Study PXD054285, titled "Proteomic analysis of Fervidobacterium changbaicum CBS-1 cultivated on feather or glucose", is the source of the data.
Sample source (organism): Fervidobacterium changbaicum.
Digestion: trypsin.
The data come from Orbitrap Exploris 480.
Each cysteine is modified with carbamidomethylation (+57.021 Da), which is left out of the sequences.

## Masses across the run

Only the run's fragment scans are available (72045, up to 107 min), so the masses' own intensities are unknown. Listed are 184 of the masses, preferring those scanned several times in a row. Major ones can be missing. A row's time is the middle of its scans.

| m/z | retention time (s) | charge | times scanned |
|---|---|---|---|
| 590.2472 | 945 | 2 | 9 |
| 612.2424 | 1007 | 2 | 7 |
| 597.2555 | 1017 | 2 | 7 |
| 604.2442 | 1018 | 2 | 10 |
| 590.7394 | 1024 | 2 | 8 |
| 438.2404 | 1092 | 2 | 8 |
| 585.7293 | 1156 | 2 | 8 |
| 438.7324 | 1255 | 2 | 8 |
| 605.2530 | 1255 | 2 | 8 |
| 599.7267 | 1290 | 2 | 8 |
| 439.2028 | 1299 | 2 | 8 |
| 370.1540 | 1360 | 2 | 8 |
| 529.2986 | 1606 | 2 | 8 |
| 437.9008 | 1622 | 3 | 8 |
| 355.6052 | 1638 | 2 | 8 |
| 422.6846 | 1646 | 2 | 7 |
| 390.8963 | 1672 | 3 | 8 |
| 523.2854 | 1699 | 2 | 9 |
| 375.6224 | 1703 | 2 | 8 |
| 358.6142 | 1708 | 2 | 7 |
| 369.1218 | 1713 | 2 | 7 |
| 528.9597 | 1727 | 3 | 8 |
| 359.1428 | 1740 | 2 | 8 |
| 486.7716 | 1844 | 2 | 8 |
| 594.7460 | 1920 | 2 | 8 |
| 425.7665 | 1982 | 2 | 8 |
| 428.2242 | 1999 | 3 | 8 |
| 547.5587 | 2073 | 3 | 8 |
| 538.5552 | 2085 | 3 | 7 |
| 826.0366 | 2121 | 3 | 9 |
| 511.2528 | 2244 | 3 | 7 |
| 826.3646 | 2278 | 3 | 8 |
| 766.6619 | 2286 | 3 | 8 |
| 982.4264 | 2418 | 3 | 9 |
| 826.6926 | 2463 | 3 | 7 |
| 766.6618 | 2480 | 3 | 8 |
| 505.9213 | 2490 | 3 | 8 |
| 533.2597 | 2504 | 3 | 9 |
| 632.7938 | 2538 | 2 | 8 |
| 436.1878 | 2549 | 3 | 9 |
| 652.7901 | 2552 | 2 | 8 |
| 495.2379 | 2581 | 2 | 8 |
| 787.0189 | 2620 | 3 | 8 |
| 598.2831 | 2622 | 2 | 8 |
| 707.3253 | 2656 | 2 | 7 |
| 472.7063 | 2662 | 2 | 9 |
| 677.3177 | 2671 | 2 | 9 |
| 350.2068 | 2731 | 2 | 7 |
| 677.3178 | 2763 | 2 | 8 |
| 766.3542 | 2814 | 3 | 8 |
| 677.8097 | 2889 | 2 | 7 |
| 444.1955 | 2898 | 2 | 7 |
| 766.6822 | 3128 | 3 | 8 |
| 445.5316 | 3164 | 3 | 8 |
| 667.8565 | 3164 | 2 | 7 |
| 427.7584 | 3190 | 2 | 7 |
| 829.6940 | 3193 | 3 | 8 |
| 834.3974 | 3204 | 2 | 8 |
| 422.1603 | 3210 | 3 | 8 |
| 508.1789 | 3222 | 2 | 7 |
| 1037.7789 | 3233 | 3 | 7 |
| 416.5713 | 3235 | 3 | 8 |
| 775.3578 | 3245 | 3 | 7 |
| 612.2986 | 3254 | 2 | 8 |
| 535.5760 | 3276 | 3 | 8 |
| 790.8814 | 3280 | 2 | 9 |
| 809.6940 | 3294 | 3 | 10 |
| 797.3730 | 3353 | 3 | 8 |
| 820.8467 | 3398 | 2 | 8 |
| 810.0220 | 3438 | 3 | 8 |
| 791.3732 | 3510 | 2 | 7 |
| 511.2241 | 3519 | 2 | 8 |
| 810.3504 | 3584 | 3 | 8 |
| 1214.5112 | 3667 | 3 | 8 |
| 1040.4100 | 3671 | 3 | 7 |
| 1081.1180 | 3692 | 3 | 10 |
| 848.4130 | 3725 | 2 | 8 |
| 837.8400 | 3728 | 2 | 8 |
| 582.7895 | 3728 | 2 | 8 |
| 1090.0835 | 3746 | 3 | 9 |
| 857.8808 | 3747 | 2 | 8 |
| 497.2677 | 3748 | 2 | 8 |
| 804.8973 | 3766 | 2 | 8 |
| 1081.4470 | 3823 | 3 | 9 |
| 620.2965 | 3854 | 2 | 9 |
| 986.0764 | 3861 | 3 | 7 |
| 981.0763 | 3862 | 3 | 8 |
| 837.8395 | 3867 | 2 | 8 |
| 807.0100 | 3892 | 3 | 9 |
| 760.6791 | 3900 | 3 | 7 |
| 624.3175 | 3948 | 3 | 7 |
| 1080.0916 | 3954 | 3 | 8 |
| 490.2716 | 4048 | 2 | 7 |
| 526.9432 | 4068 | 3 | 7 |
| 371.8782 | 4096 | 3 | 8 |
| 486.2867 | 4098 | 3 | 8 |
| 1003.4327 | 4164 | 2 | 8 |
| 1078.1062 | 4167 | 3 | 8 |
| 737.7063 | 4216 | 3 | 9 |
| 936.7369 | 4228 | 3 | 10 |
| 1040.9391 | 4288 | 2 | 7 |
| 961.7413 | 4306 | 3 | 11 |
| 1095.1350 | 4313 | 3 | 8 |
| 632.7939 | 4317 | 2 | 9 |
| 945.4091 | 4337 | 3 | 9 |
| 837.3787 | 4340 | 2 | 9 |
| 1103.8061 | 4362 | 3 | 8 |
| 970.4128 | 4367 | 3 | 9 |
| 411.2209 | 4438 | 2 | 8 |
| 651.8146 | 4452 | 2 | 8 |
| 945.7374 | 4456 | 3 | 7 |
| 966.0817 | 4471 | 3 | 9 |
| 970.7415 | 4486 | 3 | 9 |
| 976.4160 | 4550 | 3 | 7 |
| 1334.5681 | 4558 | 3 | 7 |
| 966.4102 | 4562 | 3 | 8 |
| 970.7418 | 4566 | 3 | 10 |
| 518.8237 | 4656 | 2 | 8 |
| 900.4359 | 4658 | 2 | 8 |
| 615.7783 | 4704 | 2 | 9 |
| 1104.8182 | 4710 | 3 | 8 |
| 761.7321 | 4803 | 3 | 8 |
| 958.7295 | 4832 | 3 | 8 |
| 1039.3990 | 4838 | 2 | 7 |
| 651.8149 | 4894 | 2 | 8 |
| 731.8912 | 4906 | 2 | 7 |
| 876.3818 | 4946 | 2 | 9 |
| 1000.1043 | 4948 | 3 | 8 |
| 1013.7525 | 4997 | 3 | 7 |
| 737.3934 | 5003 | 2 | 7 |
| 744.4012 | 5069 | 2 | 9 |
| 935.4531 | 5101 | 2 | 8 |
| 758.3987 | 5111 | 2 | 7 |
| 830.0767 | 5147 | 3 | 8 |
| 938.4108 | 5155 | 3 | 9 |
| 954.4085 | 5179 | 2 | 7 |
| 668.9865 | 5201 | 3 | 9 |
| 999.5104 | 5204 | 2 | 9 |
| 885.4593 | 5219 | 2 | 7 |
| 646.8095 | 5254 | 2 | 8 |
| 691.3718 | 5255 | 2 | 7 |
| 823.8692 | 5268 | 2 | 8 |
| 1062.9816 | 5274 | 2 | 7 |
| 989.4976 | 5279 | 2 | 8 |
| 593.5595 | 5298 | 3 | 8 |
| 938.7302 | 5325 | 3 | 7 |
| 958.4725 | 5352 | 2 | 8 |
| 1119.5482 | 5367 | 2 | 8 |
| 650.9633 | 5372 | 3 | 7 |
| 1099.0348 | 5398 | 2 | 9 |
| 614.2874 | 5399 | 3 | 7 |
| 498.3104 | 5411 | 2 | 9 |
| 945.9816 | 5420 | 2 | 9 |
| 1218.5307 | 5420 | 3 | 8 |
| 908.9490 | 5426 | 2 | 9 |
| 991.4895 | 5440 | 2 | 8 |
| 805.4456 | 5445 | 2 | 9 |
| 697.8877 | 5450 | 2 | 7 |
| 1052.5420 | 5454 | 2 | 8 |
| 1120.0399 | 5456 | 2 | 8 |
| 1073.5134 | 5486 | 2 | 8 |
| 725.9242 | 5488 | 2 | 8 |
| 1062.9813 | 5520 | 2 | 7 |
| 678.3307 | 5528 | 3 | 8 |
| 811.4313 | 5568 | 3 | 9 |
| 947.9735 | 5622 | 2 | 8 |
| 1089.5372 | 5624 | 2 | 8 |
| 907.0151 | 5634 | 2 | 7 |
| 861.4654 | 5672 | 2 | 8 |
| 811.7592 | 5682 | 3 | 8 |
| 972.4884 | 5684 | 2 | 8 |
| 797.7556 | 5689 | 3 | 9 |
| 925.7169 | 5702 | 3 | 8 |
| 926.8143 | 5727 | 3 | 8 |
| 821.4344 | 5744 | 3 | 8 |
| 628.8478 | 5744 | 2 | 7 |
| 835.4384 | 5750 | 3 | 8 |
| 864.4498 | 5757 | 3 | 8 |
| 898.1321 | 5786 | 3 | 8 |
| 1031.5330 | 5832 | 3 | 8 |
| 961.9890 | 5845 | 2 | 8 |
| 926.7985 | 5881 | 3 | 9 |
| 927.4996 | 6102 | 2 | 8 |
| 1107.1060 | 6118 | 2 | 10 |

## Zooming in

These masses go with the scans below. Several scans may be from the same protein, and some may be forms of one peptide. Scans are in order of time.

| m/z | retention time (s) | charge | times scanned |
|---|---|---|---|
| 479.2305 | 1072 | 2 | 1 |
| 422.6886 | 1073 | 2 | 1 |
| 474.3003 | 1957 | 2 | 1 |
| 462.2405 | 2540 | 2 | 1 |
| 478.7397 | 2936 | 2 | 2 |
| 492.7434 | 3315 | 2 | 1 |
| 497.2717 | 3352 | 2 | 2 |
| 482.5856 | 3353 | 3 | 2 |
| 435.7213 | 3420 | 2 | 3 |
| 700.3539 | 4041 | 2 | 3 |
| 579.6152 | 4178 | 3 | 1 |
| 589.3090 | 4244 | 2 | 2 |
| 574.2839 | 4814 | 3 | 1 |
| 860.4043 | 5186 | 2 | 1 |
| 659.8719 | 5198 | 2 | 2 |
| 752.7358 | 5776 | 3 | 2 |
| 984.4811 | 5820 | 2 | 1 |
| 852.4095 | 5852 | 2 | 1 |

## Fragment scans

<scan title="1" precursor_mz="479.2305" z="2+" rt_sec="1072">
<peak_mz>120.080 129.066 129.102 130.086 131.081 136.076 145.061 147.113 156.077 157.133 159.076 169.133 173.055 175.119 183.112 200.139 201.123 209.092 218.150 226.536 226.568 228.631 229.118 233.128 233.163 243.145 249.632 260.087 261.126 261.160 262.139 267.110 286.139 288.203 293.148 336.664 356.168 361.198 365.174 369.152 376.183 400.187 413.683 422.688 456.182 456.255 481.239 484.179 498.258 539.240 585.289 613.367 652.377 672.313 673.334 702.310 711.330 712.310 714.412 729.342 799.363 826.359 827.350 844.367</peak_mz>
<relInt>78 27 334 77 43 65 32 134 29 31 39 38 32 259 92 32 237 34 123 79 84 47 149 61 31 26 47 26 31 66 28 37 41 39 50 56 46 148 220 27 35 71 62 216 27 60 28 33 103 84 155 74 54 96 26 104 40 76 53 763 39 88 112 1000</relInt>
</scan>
Suggested sequence: IDGSSHWR
Match confidence: high, 99%
Lower-ranked matches: nothing close
Marked peaks:
  145.061 int. GS
  173.055 int. DG
  175.119 y1
  201.123 a2
  229.118 b2
  260.087 int. DGS
  286.139 b3
  293.148 y4++
  336.664 y5++
  356.168 y6-H2O++
  361.198 y2
  365.174 y6++
  369.152 int. GSSH
  413.683 y7-H2O++
  422.688 y7++
  498.258 y3
  585.289 y4
  711.330 y6-H2O
  712.310 y6-NH3
  729.342 y6
  826.359 y7-H2O
  827.350 y7-NH3
  844.367 y7

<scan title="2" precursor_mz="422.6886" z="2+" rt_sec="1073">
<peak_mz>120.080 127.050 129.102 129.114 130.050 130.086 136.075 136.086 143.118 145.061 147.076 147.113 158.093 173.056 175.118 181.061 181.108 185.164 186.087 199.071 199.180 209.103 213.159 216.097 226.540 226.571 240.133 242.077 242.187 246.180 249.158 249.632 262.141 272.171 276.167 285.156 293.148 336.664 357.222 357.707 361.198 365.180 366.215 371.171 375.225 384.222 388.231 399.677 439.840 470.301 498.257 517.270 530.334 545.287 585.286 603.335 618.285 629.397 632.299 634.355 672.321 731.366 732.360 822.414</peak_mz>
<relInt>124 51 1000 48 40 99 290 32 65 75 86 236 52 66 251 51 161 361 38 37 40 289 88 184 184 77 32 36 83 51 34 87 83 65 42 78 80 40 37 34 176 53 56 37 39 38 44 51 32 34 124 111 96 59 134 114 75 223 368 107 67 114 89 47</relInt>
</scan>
Against scan 1, this peptide measures about 113.08 Da lighter. The peaks in common include scan 1's y1, y2, y3, y4, y4++ and y5++. Moved by the same mass: scan 1's b3 to 173.056 (b2 here).
Suggested sequence: DGSSHWR
Match confidence: high, 99%
Lower-ranked matches: nothing close
Marked peaks:
  129.114 immonium R
  145.061 a2
  158.093 y1-NH3
  173.056 b2
  175.118 y1
  242.077 b3-H2O
  293.148 y4++
  336.664 y5++
  361.198 y2
  498.257 y3
  585.286 y4
  672.321 y5

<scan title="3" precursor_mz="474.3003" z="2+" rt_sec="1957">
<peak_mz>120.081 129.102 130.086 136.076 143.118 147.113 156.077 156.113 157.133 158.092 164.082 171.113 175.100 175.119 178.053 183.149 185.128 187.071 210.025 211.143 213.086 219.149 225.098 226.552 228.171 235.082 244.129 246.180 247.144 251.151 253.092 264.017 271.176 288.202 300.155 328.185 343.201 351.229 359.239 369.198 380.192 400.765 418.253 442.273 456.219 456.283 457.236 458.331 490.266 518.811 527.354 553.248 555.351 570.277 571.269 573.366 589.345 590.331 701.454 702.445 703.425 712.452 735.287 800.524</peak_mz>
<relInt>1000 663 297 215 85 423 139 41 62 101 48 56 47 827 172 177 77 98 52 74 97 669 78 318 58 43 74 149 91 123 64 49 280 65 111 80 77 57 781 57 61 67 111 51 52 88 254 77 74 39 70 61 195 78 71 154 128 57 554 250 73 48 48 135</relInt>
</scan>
Suggested sequence: FVKDVLVK
Match confidence: high, 99%
Lower-ranked matches: nothing close
Marked peaks:
  120.081 immonium F
  129.102 y1-H2O
  130.086 y1-NH3
  147.113 y1
  219.149 a2
  228.171 y2-H2O
  246.180 y2
  247.144 b2
  328.185 int. DVL
  343.201 b6-NH3++
  351.229 y6++
  400.765 y7++
  456.283 int. KDVL
  458.331 y4
  490.266 b4
  555.351 y5-H2O
  573.366 y5
  701.454 y6
  800.524 y7

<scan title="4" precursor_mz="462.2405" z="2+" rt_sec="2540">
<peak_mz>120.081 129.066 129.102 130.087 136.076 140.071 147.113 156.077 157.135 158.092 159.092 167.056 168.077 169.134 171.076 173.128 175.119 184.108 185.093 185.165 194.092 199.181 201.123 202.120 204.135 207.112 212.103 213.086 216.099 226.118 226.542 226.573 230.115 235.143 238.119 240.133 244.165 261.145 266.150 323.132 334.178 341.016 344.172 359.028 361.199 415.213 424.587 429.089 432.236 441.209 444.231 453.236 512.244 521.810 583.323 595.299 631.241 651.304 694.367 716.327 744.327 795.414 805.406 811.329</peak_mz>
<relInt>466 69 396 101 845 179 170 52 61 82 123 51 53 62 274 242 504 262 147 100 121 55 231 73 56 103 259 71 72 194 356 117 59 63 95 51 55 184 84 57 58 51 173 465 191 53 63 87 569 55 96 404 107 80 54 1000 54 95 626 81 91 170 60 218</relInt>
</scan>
Suggested sequence: QTVYAWR
Match confidence: high, 99%
Lower-ranked matches: nothing close
Marked peaks:
  136.076 immonium Y
  158.092 y1-NH3
  159.092 immonium W
  173.128 int. TV-CO
  175.119 y1
  201.123 int. TV
  202.120 a2
  212.103 b2-H2O
  213.086 b2-NH3
  230.115 b2
  334.178 int. VYA
  344.172 y2-NH3
  361.199 y2
  415.213 y3-NH3
  432.236 y3
  453.236 parent-H2O++
  595.299 y4
  694.367 y5
  795.414 y6

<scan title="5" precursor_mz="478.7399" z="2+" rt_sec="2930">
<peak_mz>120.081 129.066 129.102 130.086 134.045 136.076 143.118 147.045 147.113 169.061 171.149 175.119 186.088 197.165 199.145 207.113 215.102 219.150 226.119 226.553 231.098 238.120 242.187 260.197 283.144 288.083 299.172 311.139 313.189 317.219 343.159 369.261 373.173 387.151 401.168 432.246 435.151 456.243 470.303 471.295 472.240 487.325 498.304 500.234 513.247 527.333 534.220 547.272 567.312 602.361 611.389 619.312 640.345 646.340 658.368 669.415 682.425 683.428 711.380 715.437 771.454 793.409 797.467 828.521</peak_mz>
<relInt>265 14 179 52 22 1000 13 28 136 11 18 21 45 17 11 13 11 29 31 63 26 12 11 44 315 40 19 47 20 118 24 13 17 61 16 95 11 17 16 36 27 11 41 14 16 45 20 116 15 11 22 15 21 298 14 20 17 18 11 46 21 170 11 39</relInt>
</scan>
Suggested sequence: YFVDDGIK
Match confidence: high, 99%
Lower-ranked matches: nothing close
Marked peaks:
  120.081 immonium F
  129.102 y1-H2O
  130.086 y1-NH3
  136.076 immonium Y
  147.113 y1
  215.102 int. VD
  242.187 y2-H2O
  260.197 y2
  283.144 a2
  288.083 int. DDG
  311.139 b2
  317.219 y3
  387.151 int. VDDG
  401.168 int. DDGI
  432.246 y4
  547.272 y5
  646.340 y6
  793.409 y7

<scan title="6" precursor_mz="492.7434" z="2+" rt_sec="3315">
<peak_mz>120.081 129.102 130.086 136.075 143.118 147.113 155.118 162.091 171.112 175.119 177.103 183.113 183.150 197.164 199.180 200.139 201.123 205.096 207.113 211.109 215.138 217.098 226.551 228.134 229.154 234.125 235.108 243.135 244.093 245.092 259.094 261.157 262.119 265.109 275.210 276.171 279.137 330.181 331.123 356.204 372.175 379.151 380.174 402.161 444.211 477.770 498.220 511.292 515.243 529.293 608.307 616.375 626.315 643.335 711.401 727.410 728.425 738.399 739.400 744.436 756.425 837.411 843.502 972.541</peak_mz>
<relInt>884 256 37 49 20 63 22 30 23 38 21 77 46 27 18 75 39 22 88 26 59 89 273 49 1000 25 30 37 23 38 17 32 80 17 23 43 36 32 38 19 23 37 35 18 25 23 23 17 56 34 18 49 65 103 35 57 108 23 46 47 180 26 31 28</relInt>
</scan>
Suggested sequence: no peptide assigned

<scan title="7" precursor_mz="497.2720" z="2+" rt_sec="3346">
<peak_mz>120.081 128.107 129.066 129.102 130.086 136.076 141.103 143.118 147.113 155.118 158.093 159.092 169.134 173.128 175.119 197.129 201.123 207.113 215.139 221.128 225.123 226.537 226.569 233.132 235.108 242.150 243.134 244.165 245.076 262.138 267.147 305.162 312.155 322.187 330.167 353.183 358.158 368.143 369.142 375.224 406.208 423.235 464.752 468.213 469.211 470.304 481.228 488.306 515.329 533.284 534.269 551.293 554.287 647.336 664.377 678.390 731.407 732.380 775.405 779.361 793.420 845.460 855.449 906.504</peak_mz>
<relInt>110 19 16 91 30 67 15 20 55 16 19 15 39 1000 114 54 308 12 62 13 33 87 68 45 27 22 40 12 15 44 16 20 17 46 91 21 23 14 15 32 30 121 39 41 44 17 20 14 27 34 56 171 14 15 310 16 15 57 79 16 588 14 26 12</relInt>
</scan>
Suggested sequence: SLELQTFR
Match confidence: high, 99%
Lower-ranked matches: nothing close
Marked peaks:
  120.081 immonium F
  158.093 y1-NH3
  173.128 a2
  175.119 y1
  201.123 b2
  215.139 int. LE-CO
  225.123 int. LE-H2O
  242.150 int. LQ
  243.134 int. LE
  267.147 y4-H2O++
  305.162 y2-NH3
  312.155 b3-H2O
  322.187 y2
  330.167 b3
  406.208 y3-NH3
  423.235 y3
  533.284 y4-H2O
  534.269 y4-NH3
  551.293 y4
  554.287 b5-NH3
  664.377 y5
  775.405 y6-H2O
  793.420 y6
  906.504 y7

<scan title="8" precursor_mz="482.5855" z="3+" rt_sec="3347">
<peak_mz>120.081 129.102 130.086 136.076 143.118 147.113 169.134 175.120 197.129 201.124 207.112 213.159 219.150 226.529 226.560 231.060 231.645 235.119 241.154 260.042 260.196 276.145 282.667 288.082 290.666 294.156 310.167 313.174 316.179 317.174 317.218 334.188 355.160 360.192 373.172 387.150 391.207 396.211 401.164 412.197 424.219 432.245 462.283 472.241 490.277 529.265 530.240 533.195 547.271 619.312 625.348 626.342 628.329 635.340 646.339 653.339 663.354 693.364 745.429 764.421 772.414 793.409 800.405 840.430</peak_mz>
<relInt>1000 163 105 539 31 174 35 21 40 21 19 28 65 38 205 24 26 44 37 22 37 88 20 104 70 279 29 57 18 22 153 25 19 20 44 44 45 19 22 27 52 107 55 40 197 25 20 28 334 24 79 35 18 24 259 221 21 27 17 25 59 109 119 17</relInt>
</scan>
Against scan 5, this peptide measures about 489.27 Da heavier. Shared peaks include scan 5's y1, y2, y3, y4, y5, y6 and y7. Shifted by that mass: that scan's b2 to 800.405 (b7 here).
Suggested sequence: GVHPVYFVDDGIK
Match confidence: high, 99%
Lower-ranked matches: nothing close
Marked peaks:
  120.081 immonium F
  129.102 a2
  130.086 y1-NH3
  136.076 immonium Y
  147.113 y1
  169.134 int. PV-CO
  197.129 int. PV
  231.060 int. DD
  235.119 int. HP
  260.196 y2
  276.145 b3-H2O
  288.082 int. DDG
  294.156 b3
  317.218 y3
  334.188 int. VHP
  360.192 int. PVY
  387.150 int. VDDG
  391.207 b4
  401.164 int. DDGI
  432.245 y4
  462.283 a5
  490.277 b5
  529.265 y5-H2O
  530.240 y5-NH3
  547.271 y5
  625.348 a6
  628.329 y6-H2O
  646.339 y6
  653.339 b6
  772.414 a7
  793.409 y7
  800.405 b7

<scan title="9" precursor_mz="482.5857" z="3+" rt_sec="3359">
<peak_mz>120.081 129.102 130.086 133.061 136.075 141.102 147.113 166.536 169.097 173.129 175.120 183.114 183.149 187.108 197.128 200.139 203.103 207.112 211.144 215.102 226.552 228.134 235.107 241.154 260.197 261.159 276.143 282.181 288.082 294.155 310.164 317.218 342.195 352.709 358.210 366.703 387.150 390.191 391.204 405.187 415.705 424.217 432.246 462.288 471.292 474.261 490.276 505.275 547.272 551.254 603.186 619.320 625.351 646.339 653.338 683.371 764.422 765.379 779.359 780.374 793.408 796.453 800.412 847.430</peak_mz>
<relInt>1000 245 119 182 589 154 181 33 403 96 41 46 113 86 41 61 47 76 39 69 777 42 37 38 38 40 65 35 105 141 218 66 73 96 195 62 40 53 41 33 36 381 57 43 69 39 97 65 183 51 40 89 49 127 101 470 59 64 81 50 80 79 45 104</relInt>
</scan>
The same precursor as scan 8 and at about the same time. Recurring here: that scan's b7, y1, y2, y3, y4, y5, y6 and y7.
Suggested sequence: GVHPVYFVDDGIK
Match confidence: high, 99%
Lower-ranked matches: nothing close
Marked peaks:
  120.081 immonium F
  129.102 a2
  130.086 y1-NH3
  136.075 immonium Y
  147.113 y1
  260.197 y2
  276.143 b3-H2O
  288.082 int. DDG
  294.155 b3
  317.218 y3
  387.150 int. VDDG
  391.204 b4
  432.246 y4
  490.276 b5
  547.272 y5
  646.339 y6
  653.338 b6
  793.408 y7
  800.412 b7

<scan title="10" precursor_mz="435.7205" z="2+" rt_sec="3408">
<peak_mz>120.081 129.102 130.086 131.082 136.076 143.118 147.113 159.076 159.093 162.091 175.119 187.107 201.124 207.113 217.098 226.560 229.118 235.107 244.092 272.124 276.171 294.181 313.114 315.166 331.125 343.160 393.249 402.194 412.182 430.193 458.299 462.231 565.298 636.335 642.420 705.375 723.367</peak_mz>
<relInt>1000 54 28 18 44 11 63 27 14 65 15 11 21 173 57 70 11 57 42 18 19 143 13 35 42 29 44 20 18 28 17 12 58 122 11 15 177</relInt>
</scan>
Suggested sequence: FSAGDVFK
Match confidence: high, 99%
Lower-ranked matches: nothing close
Marked peaks:
  120.081 immonium F
  129.102 y1-H2O
  130.086 y1-NH3
  131.082 int. SA-CO
  147.113 y1
  159.076 int. SA
  207.113 a2
  217.098 b2-H2O
  235.107 b2
  244.092 int. AGD
  272.124 int. GDV
  276.171 y2-H2O
  294.181 y2
  331.125 int. SAGD
  343.160 int. AGDV
  393.249 y3
  565.298 y5
  636.335 y6
  723.367 y7

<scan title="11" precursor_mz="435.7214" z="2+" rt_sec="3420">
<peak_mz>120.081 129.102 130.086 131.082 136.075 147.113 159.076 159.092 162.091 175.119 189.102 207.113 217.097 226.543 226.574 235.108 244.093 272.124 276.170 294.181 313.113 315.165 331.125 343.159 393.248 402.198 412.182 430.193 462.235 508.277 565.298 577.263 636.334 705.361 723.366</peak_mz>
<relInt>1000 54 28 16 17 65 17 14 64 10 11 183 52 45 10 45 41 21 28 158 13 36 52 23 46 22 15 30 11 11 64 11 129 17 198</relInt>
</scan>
Same precursor as scan 10 and at about the same time. The peaks in common include scan 10's b2, y1, y2, y3, y5, y6 and y7.
Suggested sequence: FSAGDVFK
Match confidence: high, 99%
Lower-ranked matches: nothing close
Marked peaks:
  120.081 immonium F
  129.102 y1-H2O
  130.086 y1-NH3
  131.082 int. SA-CO
  147.113 y1
  159.076 int. SA
  207.113 a2
  217.097 b2-H2O
  235.108 b2
  244.093 int. AGD
  272.124 int. GDV
  276.170 y2-H2O
  294.181 y2
  331.125 int. SAGD
  343.159 int. AGDV
  393.248 y3
  508.277 y4
  565.298 y5
  577.263 b6
  636.334 y6
  705.361 y7-H2O
  723.366 y7

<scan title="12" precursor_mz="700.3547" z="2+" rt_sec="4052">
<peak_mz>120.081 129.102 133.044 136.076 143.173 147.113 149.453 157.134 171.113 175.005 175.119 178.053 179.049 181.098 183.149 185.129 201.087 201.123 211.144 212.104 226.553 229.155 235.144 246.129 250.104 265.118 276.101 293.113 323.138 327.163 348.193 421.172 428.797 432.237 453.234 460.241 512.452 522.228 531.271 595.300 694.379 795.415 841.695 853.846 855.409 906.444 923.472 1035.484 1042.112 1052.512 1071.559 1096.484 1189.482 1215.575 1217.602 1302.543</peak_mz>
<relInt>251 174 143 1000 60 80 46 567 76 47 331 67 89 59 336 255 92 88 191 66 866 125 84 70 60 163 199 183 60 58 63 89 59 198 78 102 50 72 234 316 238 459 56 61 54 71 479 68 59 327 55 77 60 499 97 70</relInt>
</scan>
Relative to scan 4, this peptide measures about 476.23 Da heavier. Shared peaks include that scan's y1, y3, y4, y5 and y6.
Suggested sequence: AIYEQTVYAWR
Match confidence: high, 99%
Lower-ranked matches: nothing close
Marked peaks:
  136.076 immonium Y
  157.134 a2
  175.119 y1
  185.129 b2
  201.123 int. TV
  265.118 int. YE-CO
  293.113 int. YE
  348.193 b3
  421.172 int. YEQ
  432.237 y3
  453.234 y7-H2O++
  595.300 y4
  694.379 y5
  795.415 y6
  906.444 y7-NH3
  923.472 y7
  1035.484 y8-NH3
  1052.512 y8
  1215.575 y9

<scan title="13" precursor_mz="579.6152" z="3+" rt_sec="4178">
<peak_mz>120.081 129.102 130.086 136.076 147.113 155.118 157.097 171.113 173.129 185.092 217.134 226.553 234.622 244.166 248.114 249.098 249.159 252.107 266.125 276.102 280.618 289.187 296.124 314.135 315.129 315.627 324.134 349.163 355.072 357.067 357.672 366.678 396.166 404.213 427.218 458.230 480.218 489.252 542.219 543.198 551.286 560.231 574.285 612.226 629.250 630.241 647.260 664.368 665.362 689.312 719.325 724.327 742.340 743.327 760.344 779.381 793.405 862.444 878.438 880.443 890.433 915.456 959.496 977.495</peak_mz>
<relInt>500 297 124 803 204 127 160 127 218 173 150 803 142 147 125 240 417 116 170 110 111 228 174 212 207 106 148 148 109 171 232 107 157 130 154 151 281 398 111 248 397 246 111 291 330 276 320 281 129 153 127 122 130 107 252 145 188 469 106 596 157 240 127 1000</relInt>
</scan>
Suggested sequence: QHFM(+15.99)SIPSELFDAAK
Match confidence: high, 99%
Lower-ranked matches: nothing close
Marked peaks:
  120.081 immonium F
  129.102 y1-H2O
  130.086 y1-NH3
  147.113 y1
  157.097 int. PS-CO
  185.092 int. PS
  248.114 b2-H2O
  249.098 b2-NH3
  266.125 b2
  280.618 b4++
  289.187 y3
  296.124 int. PSE-H2O
  314.135 int. PSE
  315.129 b5-H2O++
  324.134 b5++
  396.166 b3-NH3
  404.213 y4
  427.218 int. IPSE
  489.252 y9++
  542.219 b4-H2O
  543.198 b4-NH3
  551.286 y5
  560.231 b4
  574.285 int. PSELF
  629.250 b5-H2O
  630.241 b5-NH3
  647.260 b5
  664.368 y6
  689.312 int. PSELFD
  742.340 b6-H2O
  760.344 b6
  793.405 y7
  880.443 y8
  977.495 y9

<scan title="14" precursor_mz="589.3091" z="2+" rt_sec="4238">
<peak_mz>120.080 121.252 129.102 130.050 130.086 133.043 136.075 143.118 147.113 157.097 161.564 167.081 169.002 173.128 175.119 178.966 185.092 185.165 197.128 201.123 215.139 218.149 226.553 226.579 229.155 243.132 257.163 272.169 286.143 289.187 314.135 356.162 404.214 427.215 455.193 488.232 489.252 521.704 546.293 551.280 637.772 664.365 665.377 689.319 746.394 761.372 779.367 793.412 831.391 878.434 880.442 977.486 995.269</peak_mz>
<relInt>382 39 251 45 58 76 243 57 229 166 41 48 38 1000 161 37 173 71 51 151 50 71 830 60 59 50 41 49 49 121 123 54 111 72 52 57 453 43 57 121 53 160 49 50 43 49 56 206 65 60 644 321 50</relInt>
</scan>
Against scan 13, the neutral mass is about 559.22 Da lighter. The peaks in common include that scan's y3, y4, y5, y6, y7, y8, y9 and y9++. Moved by the same mass: scan 13's b6 to 201.123 (b2 here).
Suggested sequence: SIPSELFDAAK
Match confidence: high, 99%
Lower-ranked matches: nothing close
Marked peaks:
  120.080 immonium F
  129.102 y1-H2O
  130.086 y1-NH3
  147.113 y1
  157.097 int. PS-CO
  167.081 int. PS-H2O
  173.128 a2
  185.092 int. PS
  201.123 b2
  215.139 int. EL-CO
  218.149 y2
  243.132 int. EL
  289.187 y3
  314.135 int. PSE
  404.214 y4
  489.252 y9++
  551.280 y5
  664.365 y6
  689.319 int. PSELFD
  793.412 y7
  880.442 y8
  977.486 y9

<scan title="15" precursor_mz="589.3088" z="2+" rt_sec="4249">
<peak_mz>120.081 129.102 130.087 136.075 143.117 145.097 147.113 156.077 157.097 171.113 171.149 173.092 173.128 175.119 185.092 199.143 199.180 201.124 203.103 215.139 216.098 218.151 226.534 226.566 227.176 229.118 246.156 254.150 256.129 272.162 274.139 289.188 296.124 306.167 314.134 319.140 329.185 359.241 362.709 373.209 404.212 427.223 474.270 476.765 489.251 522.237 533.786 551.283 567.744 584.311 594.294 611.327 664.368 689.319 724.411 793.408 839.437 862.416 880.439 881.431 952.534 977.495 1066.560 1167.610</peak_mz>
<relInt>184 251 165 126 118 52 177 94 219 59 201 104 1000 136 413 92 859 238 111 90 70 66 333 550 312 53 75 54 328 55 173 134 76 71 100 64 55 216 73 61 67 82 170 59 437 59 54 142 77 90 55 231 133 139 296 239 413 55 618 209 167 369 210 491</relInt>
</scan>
The same precursor as scan 14 and at about the same time. Shared peaks include scan 14's y3, y4, y5, y6, y7, y8, y9 and y9++.
Suggested sequence: SIPSELFDAAK
Match confidence: high, 99%
Lower-ranked matches: nothing close
Marked peaks:
  120.081 immonium F
  129.102 y1-H2O
  130.087 y1-NH3
  147.113 y1
  173.128 a2
  201.124 b2
  218.151 y2
  272.162 y3-NH3
  289.188 y3
  296.124 int. PSE-H2O
  314.134 int. PSE
  404.212 y4
  489.251 y9++
  551.283 y5
  664.368 y6
  689.319 int. PSELFD
  793.408 y7
  880.439 y8
  977.495 y9

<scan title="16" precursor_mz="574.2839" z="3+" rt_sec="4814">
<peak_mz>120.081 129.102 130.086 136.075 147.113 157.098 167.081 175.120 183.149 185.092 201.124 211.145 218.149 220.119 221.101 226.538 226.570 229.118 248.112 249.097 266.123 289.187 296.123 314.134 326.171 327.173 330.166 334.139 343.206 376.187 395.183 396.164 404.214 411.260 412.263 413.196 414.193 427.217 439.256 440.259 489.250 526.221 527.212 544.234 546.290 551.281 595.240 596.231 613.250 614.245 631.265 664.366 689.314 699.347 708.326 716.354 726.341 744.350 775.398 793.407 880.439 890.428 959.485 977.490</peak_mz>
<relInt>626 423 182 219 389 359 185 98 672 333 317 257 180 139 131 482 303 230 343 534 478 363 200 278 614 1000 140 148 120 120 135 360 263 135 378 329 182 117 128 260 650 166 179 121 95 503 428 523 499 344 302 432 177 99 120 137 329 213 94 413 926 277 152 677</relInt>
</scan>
Against scan 13, this peptide measures about 15.99 Da lighter. The peaks in common include that scan's y3, y4, y5, y6, y7, y8, y9 and y9++. Moved by the same mass: scan 13's b4 to 544.234, b5 to 631.265, b6 to 744.350.
Suggested sequence: QHFMSIPSELFDAAK
Match confidence: high, 99%
Lower-ranked matches: nothing close
Marked peaks:
  120.081 immonium F
  129.102 y1-H2O
  130.086 y1-NH3
  147.113 y1
  157.098 int. PS-CO
  167.081 int. PS-H2O
  183.149 int. IP-CO
  185.092 int. PS
  201.124 y2-NH3
  211.145 int. IP
  218.149 y2
  248.112 b2-H2O
  249.097 b2-NH3
  266.123 b2
  289.187 y3
  296.123 int. PSE-H2O
  314.134 int. PSE
  330.166 int. SEL
  334.139 int. FDA
  376.187 int. LFD
  395.183 b3-H2O
  396.164 b3-NH3
  404.214 y4
  413.196 b3
  427.217 int. IPSE
  489.250 y9++
  526.221 b4-H2O
  527.212 b4-NH3
  544.234 b4
  551.281 y5
  613.250 b5-H2O
  631.265 b5
  664.366 y6
  689.314 int. PSELFD
  716.354 a6
  726.341 b6-H2O
  744.350 b6
  775.398 y7-H2O
  793.407 y7
  880.439 y8
  959.485 y9-H2O
  977.490 y9

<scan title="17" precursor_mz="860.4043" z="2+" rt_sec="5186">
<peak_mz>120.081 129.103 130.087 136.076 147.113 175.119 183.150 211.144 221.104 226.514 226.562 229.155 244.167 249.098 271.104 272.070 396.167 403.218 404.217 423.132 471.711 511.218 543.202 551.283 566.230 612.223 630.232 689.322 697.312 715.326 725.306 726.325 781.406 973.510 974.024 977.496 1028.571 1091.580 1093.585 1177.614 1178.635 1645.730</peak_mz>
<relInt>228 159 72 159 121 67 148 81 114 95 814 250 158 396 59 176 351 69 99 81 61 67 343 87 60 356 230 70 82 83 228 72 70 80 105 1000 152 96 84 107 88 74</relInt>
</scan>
Against scan 13, this peptide measures about 17.03 Da lighter. Recurring here: scan 13's y1, y4, y5 and y9. Shifted by that mass: that scan's b2 to 249.098, b4 to 543.202, b5 to 630.232.
Suggested sequence: (-17.03)-QHFM(+15.99)SIPSELFDAAK
Match confidence: high, 99%
Lower-ranked matches: nothing close
Marked peaks:
  120.081 immonium F
  129.103 y1-H2O
  130.087 y1-NH3
  147.113 y1
  183.150 int. IP-CO
  211.144 int. IP
  221.104 a2
  249.098 b2
  396.167 b3
  404.217 y4
  543.202 b4
  551.283 y5
  612.223 b5-H2O
  630.232 b5
  725.306 b6-H2O
  977.496 y9
  1177.614 y11

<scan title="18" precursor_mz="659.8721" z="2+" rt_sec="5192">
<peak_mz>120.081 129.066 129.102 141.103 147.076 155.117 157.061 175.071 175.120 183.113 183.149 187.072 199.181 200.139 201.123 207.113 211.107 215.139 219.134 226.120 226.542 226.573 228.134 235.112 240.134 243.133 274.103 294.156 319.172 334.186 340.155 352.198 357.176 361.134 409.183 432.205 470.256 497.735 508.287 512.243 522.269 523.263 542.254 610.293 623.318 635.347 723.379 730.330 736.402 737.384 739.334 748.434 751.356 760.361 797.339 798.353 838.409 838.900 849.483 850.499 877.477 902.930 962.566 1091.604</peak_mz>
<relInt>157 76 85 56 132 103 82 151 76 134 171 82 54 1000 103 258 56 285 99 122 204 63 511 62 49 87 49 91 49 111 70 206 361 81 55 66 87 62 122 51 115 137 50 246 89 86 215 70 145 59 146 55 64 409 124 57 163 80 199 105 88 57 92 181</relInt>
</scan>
Suggested sequence: NIEIILDGVHPV
Match confidence: high, 99%
Lower-ranked matches: nothing close
Marked peaks:
  200.139 a2
  211.107 b2-NH3
  215.139 y2
  228.134 b2
  294.156 int. GVH
  334.186 y3-H2O
  352.198 y3
  357.176 b3
  409.183 int. DGVH
  470.256 b4
  508.287 y5
  623.318 y6
  736.402 y7
  849.483 y8
  962.566 y9
  1091.604 y10

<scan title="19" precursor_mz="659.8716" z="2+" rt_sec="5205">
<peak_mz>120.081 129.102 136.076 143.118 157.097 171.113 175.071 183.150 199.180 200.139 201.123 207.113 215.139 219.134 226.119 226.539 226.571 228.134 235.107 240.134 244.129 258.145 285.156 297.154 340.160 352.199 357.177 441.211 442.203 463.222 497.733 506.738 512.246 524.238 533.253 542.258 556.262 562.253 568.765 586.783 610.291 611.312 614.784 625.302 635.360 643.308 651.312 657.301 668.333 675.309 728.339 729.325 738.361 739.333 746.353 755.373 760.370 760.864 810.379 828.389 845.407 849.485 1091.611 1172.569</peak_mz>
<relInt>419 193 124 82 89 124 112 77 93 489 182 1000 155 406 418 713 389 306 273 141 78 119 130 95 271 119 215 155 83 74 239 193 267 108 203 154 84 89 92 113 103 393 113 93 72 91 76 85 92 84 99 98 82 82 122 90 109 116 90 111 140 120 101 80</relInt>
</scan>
The same precursor as scan 18 and at about the same time. Recurring here: scan 18's b2, b3, y2, y3, y8 and y10.
Suggested sequence: NIEIILDGVHPV
Match confidence: medium, 65%
Lower-ranked matches: nothing close
Marked peaks:
  200.139 a2
  215.139 y2
  228.134 b2
  352.199 y3
  357.177 b3
  849.485 y8
  1091.611 y10

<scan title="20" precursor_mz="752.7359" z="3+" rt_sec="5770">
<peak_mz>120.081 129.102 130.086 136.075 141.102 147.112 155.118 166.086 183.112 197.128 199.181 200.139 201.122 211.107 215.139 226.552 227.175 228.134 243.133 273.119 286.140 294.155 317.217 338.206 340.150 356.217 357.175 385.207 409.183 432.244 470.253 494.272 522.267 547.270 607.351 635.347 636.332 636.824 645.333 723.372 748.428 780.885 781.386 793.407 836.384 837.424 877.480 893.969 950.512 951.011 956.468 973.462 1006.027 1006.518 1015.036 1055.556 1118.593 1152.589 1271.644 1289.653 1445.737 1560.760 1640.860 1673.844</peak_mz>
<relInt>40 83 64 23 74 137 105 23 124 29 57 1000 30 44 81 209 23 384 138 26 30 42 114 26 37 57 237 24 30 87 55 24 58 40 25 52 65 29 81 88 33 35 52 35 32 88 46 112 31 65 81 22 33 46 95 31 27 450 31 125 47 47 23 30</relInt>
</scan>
Relative to scan 9, this peptide measures about 810.45 Da heavier. Shared peaks include scan 9's y1, y3, y4, y5 and y7.
Suggested sequence: NIEIILDGVHPVYFVDDGIK
Match confidence: high, 99%
Lower-ranked matches: nothing close
Marked peaks:
  120.081 immonium F
  129.102 y1-H2O
  130.086 y1-NH3
  136.075 immonium Y
  147.112 y1
  197.128 int. PV
  199.181 int. II-CO
  200.139 a2
  211.107 b2-NH3
  215.139 int. IE-CO
  227.175 int. II
  228.134 b2
  243.133 int. IE
  286.140 int. LDG
  294.155 int. GVH
  317.217 y3
  338.206 int. IEI-H2O
  340.150 b3-NH3
  356.217 int. IEI
  357.175 b3
  385.207 int. LDGV
  409.183 int. DGVH
  432.244 y4
  547.270 y5
  645.333 y11++
  723.372 y13++
  780.885 y14++
  781.386 y14++ 13C
  793.407 y7
  837.424 y15++
  893.969 y16++
  950.512 y17++
  951.011 y17++ 13C
  956.468 y8
  1006.027 y18-H2O++
  1006.518 y18-NH3++
  1015.036 y18++
  1152.589 y10
  1271.644 y11-H2O
  1289.653 y11
  1445.737 y13
  1560.760 y14
  1673.844 y15

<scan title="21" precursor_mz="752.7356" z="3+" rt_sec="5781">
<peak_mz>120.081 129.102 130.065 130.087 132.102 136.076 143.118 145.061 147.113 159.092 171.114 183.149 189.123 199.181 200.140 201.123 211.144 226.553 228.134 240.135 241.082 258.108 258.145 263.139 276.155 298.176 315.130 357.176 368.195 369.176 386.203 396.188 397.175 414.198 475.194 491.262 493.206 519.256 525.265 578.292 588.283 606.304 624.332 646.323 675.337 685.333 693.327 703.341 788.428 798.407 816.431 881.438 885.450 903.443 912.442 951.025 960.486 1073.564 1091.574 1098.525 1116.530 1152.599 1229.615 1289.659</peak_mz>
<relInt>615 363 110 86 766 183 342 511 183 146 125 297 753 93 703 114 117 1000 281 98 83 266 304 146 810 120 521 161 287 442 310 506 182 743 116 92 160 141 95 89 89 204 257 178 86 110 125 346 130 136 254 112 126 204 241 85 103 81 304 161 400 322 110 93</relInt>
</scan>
The same precursor as scan 20 and at about the same time. The peaks in common include scan 20's b2, b3, y1, y10 and y11.
Suggested sequence: NIEIILDGVHPVYFVDDGIK
Match confidence: fairly high, 90%
Lower-ranked matches: nothing close
Marked peaks:
  120.081 immonium F
  129.102 y1-H2O
  130.087 y1-NH3
  136.076 immonium Y
  147.113 y1
  200.140 a2
  228.134 b2
  357.176 b3
  885.450 y16-NH3++
  1152.599 y10
  1289.659 y11

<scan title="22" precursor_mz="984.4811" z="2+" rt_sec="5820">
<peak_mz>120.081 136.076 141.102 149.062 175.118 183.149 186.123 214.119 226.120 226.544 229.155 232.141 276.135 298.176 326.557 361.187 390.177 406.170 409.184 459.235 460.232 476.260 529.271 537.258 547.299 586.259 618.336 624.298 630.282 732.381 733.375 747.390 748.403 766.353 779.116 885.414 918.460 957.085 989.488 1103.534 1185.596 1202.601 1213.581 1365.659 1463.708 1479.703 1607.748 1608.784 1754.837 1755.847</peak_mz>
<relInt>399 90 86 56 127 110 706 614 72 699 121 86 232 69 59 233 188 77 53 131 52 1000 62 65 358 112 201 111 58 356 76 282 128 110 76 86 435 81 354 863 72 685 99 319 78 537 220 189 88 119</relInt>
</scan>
Suggested sequence: NVFQNYVNAWNAAPFGR
Match confidence: high, 99%
Lower-ranked matches: nothing close
Marked peaks:
  120.081 immonium F
  136.076 immonium Y
  175.118 y1
  186.123 a2
  214.119 b2
  232.141 y2
  276.135 int. FQ
  361.187 b3
  390.177 int. FQN
  406.170 int. QNY
  459.235 y4-NH3
  476.260 y4
  547.299 y5
  586.259 b5-NH3
  618.336 y6
  732.381 y7
  766.353 b6
  918.460 y8
  989.488 y9
  1103.534 y10
  1185.596 y11-NH3
  1202.601 y11
  1365.659 y12
  1479.703 y13
  1607.748 y14
  1754.837 y15
  1755.847 y15 13C

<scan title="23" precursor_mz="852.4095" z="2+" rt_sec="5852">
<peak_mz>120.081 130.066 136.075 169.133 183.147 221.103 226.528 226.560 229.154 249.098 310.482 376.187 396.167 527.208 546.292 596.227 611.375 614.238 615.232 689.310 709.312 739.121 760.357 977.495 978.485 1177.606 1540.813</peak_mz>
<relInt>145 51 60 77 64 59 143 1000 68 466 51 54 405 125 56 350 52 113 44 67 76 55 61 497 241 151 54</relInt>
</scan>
Against scan 17, the neutral mass is about 15.99 Da lighter. Shared peaks include scan 17's b2, b3, y9 and y11. Shifted by that mass: scan 17's b4 to 527.208, b5 to 614.238.
Suggested sequence: (-17.03)-QHFMSIPSELFDAAK
Match confidence: fairly high, 90%
Lower-ranked matches: nothing close
Marked peaks:
  120.081 immonium F
  221.103 a2
  249.098 b2
  376.187 int. LFD
  396.167 b3
  527.208 b4
  596.227 b5-H2O
  614.238 b5
  689.310 int. PSELFD
  709.312 b6-H2O
  977.495 y9
  1177.606 y11

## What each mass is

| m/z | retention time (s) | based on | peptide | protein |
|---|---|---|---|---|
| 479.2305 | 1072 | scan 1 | IDGSSHWR | Carbohydrate ABC transporter permease (A0AAE5XDI3) |
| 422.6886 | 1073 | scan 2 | DGSSHWR | Carbohydrate ABC transporter permease (A0AAE5XDI3) |
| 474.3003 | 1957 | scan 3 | FVKDVLVK | Carbohydrate ABC transporter permease (A0AAE5XDI3) |
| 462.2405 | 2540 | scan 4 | QTVYAWR | Carbohydrate ABC transporter permease (A0AAE5XDI3) |
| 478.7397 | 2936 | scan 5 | YFVDDGIK | Carbohydrate ABC transporter permease (A0AAE5XDI3) |
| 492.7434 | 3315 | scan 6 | no label | - |
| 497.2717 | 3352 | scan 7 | SLELQTFR | Carbohydrate ABC transporter permease (A0AAE5XDI3) |
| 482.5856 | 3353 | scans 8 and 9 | GVHPVYFVDDGIK | Carbohydrate ABC transporter permease (A0AAE5XDI3) |
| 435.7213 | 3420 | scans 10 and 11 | FSAGDVFK | Carbohydrate ABC transporter permease (A0AAE5XDI3) |
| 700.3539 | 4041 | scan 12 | AIYEQTVYAWR | Carbohydrate ABC transporter permease (A0AAE5XDI3) |
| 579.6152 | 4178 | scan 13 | QHFM(+15.99)SIPSELFDAAK | Carbohydrate ABC transporter permease (A0AAE5XDI3) |
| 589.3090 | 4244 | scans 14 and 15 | SIPSELFDAAK | Carbohydrate ABC transporter permease (A0AAE5XDI3) |
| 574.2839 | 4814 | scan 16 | QHFMSIPSELFDAAK | Carbohydrate ABC transporter permease (A0AAE5XDI3) |
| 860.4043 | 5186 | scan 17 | (-17.03)-QHFM(+15.99)SIPSELFDAAK | Carbohydrate ABC transporter permease (A0AAE5XDI3) |
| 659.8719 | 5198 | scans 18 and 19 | NIEIILDGVHPV | Carbohydrate ABC transporter permease (A0AAE5XDI3) |
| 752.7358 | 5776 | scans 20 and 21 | NIEIILDGVHPVYFVDDGIK | Carbohydrate ABC transporter permease (A0AAE5XDI3) |
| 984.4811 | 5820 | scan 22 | NVFQNYVNAWNAAPFGR | Carbohydrate ABC transporter permease (A0AAE5XDI3) |
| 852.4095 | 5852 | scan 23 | (-17.03)-QHFMSIPSELFDAAK | Carbohydrate ABC transporter permease (A0AAE5XDI3) |

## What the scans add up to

- Scans 1, 2, 3, 4, 5, 7, 8, 9, 10, 11, 12, 13, 14, 15, 16, 17, 18, 20, 21, 22 and 23: 14 peptides of Carbohydrate ABC transporter permease (CBS1_09110, A0AAE5XDI3). These scans cover residues 426-444, 451-458, 462-481, 487-511 and 600-622 of its 716 residues. Scan 19 may belong here too.